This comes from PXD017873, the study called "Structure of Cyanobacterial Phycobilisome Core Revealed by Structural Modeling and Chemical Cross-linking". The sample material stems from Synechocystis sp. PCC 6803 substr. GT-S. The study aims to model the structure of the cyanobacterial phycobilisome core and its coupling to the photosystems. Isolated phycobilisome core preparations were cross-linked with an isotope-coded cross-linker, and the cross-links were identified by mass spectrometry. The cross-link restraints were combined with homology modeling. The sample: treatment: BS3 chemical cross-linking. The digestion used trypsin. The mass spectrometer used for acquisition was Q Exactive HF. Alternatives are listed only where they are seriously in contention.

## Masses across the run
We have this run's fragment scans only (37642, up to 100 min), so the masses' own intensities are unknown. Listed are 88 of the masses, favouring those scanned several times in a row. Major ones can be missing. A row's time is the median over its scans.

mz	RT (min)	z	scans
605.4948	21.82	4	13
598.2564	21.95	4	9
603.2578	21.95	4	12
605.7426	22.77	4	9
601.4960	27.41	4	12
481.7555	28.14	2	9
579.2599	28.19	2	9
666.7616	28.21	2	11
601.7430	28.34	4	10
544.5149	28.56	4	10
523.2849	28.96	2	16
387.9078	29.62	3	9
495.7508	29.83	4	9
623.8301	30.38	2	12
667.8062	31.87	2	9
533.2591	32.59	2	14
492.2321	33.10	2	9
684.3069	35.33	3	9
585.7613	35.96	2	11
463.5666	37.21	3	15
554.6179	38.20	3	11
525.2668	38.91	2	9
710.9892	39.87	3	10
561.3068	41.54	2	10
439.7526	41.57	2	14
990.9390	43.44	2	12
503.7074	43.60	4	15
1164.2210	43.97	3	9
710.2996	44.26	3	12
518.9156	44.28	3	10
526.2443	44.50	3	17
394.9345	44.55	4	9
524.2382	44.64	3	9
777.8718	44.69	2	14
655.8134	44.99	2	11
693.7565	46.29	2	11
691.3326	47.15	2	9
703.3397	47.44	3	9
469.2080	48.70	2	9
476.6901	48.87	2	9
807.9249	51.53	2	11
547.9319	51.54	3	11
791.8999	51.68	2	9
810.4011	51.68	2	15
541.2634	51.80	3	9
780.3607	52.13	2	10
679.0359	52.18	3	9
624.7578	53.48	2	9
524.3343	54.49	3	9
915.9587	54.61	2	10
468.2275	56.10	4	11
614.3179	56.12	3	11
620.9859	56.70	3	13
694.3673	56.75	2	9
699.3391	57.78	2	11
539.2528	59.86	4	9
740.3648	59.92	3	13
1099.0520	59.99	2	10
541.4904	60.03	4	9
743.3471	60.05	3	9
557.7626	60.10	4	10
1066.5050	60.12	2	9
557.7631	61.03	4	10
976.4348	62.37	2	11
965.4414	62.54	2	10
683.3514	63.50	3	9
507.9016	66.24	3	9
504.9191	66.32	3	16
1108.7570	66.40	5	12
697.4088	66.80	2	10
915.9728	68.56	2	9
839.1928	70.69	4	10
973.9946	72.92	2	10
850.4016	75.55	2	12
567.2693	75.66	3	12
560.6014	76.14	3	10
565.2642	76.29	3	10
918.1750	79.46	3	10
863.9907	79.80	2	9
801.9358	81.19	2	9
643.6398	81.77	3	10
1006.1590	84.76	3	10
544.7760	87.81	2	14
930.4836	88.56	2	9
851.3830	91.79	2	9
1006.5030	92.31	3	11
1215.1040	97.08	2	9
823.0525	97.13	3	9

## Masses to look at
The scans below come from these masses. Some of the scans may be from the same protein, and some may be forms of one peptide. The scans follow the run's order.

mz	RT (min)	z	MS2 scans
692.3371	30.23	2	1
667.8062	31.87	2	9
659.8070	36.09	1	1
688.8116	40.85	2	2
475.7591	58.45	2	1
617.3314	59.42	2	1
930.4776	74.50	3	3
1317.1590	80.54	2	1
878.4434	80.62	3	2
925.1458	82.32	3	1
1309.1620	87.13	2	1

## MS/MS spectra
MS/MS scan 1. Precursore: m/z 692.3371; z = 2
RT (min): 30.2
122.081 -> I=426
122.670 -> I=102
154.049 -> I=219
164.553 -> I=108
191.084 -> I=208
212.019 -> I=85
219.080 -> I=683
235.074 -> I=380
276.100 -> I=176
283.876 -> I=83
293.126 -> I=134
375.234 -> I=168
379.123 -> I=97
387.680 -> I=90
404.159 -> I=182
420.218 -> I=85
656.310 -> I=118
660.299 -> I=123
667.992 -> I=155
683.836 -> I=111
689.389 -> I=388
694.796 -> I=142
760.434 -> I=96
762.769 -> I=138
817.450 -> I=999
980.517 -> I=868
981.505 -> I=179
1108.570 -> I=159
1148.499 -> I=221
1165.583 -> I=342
Assignments: 375.234 is y3 +TVR, 689.389 is y6 +SQV, 760.434 is y7 +A, 817.450 is y8 +G, 980.517 is y9 +Y, 1108.570 is y10 +Q, 1165.583 is y11 +G, 219.080 is b2 +M[Oxidation]A, 276.100 is b3 +G, 404.159 is b4 +Q, 191.084 is a2
Candidate: M[Oxidation]AGQYGASQVTVR
Chance of being right: 99%
Alternative assignments: n/a

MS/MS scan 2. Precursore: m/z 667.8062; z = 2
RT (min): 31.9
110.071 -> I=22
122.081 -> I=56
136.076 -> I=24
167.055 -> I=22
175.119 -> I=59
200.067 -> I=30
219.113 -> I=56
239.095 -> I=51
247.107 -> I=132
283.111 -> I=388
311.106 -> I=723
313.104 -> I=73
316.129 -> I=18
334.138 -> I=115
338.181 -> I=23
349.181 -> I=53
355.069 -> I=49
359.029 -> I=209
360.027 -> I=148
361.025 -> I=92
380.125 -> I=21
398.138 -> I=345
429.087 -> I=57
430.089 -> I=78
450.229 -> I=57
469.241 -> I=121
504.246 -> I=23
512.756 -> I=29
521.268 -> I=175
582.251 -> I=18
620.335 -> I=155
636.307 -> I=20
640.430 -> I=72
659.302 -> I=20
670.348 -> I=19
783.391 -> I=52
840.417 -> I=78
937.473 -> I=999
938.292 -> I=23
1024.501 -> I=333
Assignments: 175.119 is y1 +R, 349.181 is y3 +SS, 450.229 is y4 +T, 521.268 is y5 +A, 620.335 is y6 +V, 783.391 is y7 +Y, 840.417 is y8 +G, 937.473 is y9 +P, 469.241 is y9²⁺, 1024.501 is y10 +S, 512.756 is y10²⁺, 311.106 is b2 +M[Oxidation]Y, 398.138 is b3 +S, 504.246 is y5-NH3, 247.107 is b2-CH4SO, 334.138 is b3-CH4SO, 380.125 is b3-H2O, 283.111 is a2, 136.076 is imm Y
Candidate: M[Oxidation]YSPGYVATSSR
Chance of being right: 99%
Alternative assignments: n/a

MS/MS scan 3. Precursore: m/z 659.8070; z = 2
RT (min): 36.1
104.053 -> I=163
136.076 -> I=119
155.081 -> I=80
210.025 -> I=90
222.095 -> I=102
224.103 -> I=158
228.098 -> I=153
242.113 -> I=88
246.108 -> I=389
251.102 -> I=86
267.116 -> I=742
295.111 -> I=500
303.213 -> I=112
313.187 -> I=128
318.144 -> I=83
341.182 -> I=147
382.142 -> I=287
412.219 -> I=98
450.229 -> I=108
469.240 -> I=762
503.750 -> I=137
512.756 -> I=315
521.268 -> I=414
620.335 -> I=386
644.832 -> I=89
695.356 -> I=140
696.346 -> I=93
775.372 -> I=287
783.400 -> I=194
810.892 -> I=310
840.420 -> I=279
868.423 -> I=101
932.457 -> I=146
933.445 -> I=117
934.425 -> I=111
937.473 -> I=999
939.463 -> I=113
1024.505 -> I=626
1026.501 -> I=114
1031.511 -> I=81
Against scan 2, the neutral mass is about 16.00 Da lighter. Shared peaks include that scan's y5, y6, y7, y8, y9, y9²⁺, y10 and y10²⁺. Shifted by that mass: scan 2's b2 to 295.111, b3 to 382.142.
Assignments: 450.229 is y4, 521.268 is y5 +A, 620.335 is y6 +V, 783.400 is y7 +Y, 840.420 is y8 +G, 937.473 is y9 +P, 469.240 is y9²⁺, 1024.505 is y10 +S, 512.756 is y10²⁺, 295.111 is b2 +MY, 382.142 is b3 +S, 503.750 is y10-H2O²⁺, 267.116 is a2, 155.081 is int PG, 224.103 is int SPG-H2O, 242.113 is int SPG, 251.102 is int YS, 318.144 is int PGY, 104.053 is imm M, 136.076 is imm Y
Candidate: MYSPGYVATSSR
Chance of being right: 99%
Alternative assignments: n/a

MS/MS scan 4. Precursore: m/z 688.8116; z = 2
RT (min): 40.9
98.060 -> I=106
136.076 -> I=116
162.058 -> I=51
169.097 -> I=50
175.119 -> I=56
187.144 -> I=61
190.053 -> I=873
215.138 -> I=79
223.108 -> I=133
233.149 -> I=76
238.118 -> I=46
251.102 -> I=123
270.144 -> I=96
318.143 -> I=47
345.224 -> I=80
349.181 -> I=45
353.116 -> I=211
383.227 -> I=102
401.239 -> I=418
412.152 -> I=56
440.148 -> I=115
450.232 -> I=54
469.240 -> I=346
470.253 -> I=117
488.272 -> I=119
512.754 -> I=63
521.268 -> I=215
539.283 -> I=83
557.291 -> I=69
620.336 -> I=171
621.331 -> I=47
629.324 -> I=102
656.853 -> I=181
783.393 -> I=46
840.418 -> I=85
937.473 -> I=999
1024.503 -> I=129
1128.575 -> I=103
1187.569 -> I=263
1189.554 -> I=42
Against scan 2, this peptide measures about 42.01 Da heavier. Recurring here: that scan's y5, y6, y7, y8, y9, y9²⁺, y10 and y10²⁺. Shifted by that mass: scan 2's b2 to 353.116, b3 to 440.148.
Assignments: 175.119 is y1 +R, 349.181 is y3 +SS, 450.232 is y4 +T, 521.268 is y5 +A, 620.336 is y6 +V, 783.393 is y7 +Y, 840.418 is y8 +G, 937.473 is y9 +P, 469.240 is y9²⁺, 1024.503 is y10 +S, 512.754 is y10²⁺, 1187.569 is y11 +Y, 190.053 is b1 +[Acetyl]-M[Oxidation], 353.116 is b2 +Y, 440.148 is b3 +S, 162.058 is a1, 412.152 is a3, 223.108 is int YS-CO, 251.102 is int YS, 318.143 is int PGY, 136.076 is imm Y
Candidate: [Acetyl]-M[Oxidation]YSPGYVATSSR
Chance of being right: 99%
Alternative assignments: n/a

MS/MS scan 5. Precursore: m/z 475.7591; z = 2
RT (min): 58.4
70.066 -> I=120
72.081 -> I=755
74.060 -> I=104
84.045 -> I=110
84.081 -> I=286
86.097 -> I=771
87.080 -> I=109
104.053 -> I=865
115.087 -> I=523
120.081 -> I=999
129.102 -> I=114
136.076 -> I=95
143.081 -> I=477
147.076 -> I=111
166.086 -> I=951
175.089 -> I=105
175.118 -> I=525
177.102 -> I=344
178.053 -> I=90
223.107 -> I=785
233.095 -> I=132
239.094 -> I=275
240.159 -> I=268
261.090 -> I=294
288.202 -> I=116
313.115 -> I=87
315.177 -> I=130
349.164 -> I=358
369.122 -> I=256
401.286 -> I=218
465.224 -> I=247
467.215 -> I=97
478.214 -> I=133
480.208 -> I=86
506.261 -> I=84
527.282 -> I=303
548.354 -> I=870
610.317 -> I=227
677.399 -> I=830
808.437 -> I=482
Assignments: 175.118 is y1 +R, 288.202 is y2 +L, 401.286 is y3 +L, 548.354 is y4 +F, 677.399 is y5 +E, 808.437 is y6 +M, 143.081 is b2 +AA, 115.087 is a2, 233.095 is int ME-CO, 261.090 is int ME, 84.045 is imm E-H2O, 86.097 is imm L/I, 104.053 is imm M, 120.081 is imm F
Candidate: AAMEFLLR
Chance of being right: 99%
Alternative assignments: n/a

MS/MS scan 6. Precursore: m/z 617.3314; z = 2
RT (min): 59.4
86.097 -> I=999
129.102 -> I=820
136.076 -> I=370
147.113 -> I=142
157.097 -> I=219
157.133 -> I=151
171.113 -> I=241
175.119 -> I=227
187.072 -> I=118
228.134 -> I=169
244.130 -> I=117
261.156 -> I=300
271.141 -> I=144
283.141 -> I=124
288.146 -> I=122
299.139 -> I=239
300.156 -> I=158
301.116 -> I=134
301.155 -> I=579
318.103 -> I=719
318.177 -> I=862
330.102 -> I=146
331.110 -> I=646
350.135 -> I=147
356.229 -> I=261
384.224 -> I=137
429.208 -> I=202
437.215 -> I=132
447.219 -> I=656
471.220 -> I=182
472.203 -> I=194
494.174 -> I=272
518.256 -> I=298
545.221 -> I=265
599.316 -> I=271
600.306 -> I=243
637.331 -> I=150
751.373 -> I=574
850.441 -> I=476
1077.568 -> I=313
Assignments: 175.119 is y1 +R, 437.215 is y3 +FD, 637.331 is y5 +TV, 751.373 is y6 +N, 850.441 is y7 +V, 1077.568 is y10 +GGL, 157.097 is b2 +GV, 271.141 is b4 +GG, 384.224 is b5 +L, 129.102 is a2, 356.229 is a5, 228.134 is int GGL, 86.097 is imm L/I
Candidate: GVGGLVNTVFDR
Chance of being right: 99%
Alternative assignments: n/a

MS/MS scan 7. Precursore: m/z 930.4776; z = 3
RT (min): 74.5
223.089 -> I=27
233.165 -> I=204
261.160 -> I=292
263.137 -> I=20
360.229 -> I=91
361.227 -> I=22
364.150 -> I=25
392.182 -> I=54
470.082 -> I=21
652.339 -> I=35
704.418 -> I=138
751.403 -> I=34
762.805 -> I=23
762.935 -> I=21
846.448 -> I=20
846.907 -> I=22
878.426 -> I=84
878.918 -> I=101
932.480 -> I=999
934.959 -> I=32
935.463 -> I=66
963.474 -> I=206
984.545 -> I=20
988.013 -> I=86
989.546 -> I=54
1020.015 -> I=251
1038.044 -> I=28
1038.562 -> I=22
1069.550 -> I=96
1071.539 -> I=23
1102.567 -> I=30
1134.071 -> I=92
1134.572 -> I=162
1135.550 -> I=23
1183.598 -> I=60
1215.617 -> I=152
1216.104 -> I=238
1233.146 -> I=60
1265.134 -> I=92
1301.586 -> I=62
Assignments: 704.418 is y5, 989.546 is y8 +GLD, 878.426 is y15²⁺, 934.959 is y16²⁺ +L, 963.474 is y17²⁺ +G, 1020.015 is y18²⁺ +I, 1069.550 is y19²⁺ +V, 1134.071 is y20²⁺ +E, 1215.617 is y21²⁺ +Y, 1265.134 is y22²⁺ +V, 261.160 is b2 +LF, 360.229 is b3 +V, 652.339 is b5 +YE, 751.403 is b6 +V, 988.013 is y18-CH4SO²⁺, 1183.598 is y21-CH4SO²⁺, 1233.146 is y22-CH4SO²⁺, 233.165 is a2, 263.137 is int VY, 392.182 is int VYE, 935.463 is y16²⁺ isotope, 1134.572 is y20²⁺ isotope
Candidate: LFVYEVIGLSQSTM[Oxidation]TDGLDYPIRR
Chance of being right: 90%
Alternative assignments: n/a

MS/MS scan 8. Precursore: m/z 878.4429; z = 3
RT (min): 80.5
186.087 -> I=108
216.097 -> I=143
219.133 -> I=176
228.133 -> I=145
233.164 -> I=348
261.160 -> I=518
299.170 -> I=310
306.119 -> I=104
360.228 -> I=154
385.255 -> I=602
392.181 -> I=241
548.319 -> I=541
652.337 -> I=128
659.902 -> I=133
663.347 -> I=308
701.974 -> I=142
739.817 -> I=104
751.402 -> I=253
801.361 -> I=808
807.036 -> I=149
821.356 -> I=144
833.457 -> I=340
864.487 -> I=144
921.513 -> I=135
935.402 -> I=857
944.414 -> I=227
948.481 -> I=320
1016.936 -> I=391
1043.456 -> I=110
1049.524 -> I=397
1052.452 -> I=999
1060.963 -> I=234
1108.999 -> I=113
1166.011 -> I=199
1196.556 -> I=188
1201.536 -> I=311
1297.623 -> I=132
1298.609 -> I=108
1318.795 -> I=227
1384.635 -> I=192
Compared with scan 7, this peptide measures about 156.10 Da lighter. The peaks in common include scan 7's b2, b3, b5 and b6. Moved by the same mass: scan 7's y5 to 548.319 (y4 here), y8 to 833.457 (y7 here).
Assignments: 385.255 is y3 +PIR, 548.319 is y4 +Y, 663.347 is y5 +D, 833.457 is y7 +GL, 948.481 is y8 +D, 1049.524 is y9 +T, 1196.556 is y10 +M[Oxidation], 1297.623 is y11 +T, 1384.635 is y12 +S, 261.160 is b2 +LF, 360.228 is b3 +V, 652.337 is b5 +YE, 751.402 is b6 +V, 864.487 is b7 +I, 921.513 is b8 +G, 233.164 is a2, 216.097 is int SQ, 392.181 is int VYE
Candidate: LFVYEVIGLSQSTM[Oxidation]TDGLDYPIR
Chance of being right: 99%
Alternative assignments: n/a

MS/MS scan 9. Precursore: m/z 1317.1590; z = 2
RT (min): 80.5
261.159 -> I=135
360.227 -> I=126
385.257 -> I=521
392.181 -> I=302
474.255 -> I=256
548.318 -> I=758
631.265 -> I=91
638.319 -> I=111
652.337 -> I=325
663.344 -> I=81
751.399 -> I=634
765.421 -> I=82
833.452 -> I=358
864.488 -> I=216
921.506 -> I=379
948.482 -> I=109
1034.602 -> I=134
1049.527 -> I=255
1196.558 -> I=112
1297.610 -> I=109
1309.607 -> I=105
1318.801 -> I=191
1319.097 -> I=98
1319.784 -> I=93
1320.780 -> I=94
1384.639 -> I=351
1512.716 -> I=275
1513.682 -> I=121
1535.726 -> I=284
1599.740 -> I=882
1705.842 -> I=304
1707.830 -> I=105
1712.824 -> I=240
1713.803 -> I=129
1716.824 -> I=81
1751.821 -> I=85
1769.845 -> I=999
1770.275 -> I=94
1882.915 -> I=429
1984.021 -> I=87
The same neutral mass as scan 8, at another charge and at about the same time. The peaks in common include that scan's y4, y5, y7, y8, y9, y10, y11 and y12.
Assignments: 385.257 is y3 +PIR, 548.318 is y4 +Y, 663.344 is y5 +D, 833.452 is y7 +GL, 948.482 is y8 +D, 1049.527 is y9 +T, 1196.558 is y10 +M[Oxidation], 1297.610 is y11 +T, 1384.639 is y12 +S, 1512.716 is y13 +Q, 1599.740 is y14 +S, 1712.824 is y15 +L, 1769.845 is y16 +G, 1882.915 is y17 +I, 261.159 is b2 +LF, 360.227 is b3 +V, 652.337 is b5 +YE, 751.399 is b6 +V, 864.488 is b7 +I, 921.506 is b8 +G, 1034.602 is b9 +L, 1535.726 is y14-CH4SO, 1705.842 is y16-CH4SO, 1751.821 is y16-H2O, 392.181 is int VYE
Candidate: LFVYEVIGLSQSTM[Oxidation]TDGLDYPIR
Chance of being right: 99%
Alternative assignments: n/a

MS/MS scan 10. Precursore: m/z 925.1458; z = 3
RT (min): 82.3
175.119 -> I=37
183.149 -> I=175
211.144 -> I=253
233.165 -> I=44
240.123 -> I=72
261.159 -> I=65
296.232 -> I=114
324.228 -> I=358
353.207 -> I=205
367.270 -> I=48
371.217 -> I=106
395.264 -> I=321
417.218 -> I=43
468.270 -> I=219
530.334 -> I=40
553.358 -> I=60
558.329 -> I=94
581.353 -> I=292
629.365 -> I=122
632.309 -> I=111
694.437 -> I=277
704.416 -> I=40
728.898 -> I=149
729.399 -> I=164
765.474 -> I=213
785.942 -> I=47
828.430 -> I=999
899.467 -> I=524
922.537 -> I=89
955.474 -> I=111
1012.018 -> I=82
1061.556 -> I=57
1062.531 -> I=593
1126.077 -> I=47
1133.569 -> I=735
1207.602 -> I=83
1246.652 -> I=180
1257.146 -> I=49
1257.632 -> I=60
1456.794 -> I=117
Relative to scan 7, this peptide measures about 16.00 Da lighter. The peaks in common include that scan's b2 and y5. Shifted by that mass, divided by the ion's charge: that scan's y17²⁺ to 955.474, y18²⁺ to 1012.018, y19²⁺ to 1061.556, y20²⁺ to 1126.077, y21²⁺ to 1207.602.
Assignments: 175.119 is y1 +R, 704.416 is y5, 955.474 is y17²⁺, 1012.018 is y18²⁺ +I, 1061.556 is y19²⁺ +V, 1126.077 is y20²⁺ +E, 1207.602 is y21²⁺ +Y, 1257.146 is y22²⁺ +V, 261.159 is b2 +LF, 233.165 is a2
Candidate: LFVYEVIGLSQSTMTDGLDYPIRR
Chance of being right: 90%
Alternative assignments: n/a

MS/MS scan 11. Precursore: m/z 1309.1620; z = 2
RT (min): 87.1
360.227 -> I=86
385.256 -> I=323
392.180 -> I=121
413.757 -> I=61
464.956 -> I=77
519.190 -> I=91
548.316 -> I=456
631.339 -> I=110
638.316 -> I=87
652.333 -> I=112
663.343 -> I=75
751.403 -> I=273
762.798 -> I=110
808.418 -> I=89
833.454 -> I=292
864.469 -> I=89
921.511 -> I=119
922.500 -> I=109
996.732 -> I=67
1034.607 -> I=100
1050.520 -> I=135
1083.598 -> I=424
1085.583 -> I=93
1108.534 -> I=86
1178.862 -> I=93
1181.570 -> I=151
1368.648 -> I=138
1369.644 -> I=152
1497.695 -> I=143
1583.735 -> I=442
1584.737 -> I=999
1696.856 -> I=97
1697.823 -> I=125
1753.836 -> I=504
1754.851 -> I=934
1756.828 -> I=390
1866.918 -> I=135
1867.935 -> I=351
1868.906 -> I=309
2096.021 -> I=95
Relative to scan 9, this peptide measures about 15.99 Da lighter. Shared peaks include that scan's b6, b7, b8, b9, y3, y4, y5 and y7. Moved by the same mass: scan 9's y12 to 1368.648, y14 to 1583.735, y16 to 1753.836, y17 to 1866.918.
Assignments: 385.256 is y3 +PIR, 548.316 is y4 +Y, 663.343 is y5 +D, 833.454 is y7 +GL, 1368.648 is y12, 1583.735 is y14 +SQ, 1753.836 is y16 +GL, 1866.918 is y17 +I, 360.227 is b3 +LFV, 652.333 is b5 +YE, 751.403 is b6 +V, 864.469 is b7 +I, 921.511 is b8 +G, 1034.607 is b9 +L, 392.180 is int VYE, 1369.644 is y12 isotope, 1754.851 is y16 isotope
Candidate: LFVYEVIGLSQSTMTDGLDYPIR
Chance of being right: 99%
Alternative assignments: n/a

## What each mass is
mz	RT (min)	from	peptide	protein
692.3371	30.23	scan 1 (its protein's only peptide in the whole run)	M[Oxidation]AGQYGASQVTVR	rplC (rests on one peptide)
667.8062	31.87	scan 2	M[Oxidation]YSPGYVATSSR	petH
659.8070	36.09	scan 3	MYSPGYVATSSR	petH
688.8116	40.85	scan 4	[Acetyl]-M[Oxidation]YSPGYVATSSR	petH
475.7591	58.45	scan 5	AAMEFLLR	glgA2
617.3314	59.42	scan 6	GVGGLVNTVFDR	glgA2
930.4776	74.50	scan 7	LFVYEVIGLSQSTM[Oxidation]TDGLDYPIRR	petH
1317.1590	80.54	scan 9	LFVYEVIGLSQSTM[Oxidation]TDGLDYPIR	petH
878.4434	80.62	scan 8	LFVYEVIGLSQSTM[Oxidation]TDGLDYPIR	petH
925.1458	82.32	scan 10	LFVYEVIGLSQSTMTDGLDYPIRR	petH
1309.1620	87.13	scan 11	LFVYEVIGLSQSTMTDGLDYPIR	petH

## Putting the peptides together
- Scans 2, 3, 4, 7, 8, 9, 10 and 11: 3 peptides of Ferredoxin--NADP reductase (petH, Q55318). These scans cover residues 1-12 and 20-43 of its 413 residues.
- Scans 5 and 6: 2 peptides of Probable glycogen synthase 2 (glgA2, P72623). These scans cover residues 118-125 and 408-419 of its 491 residues.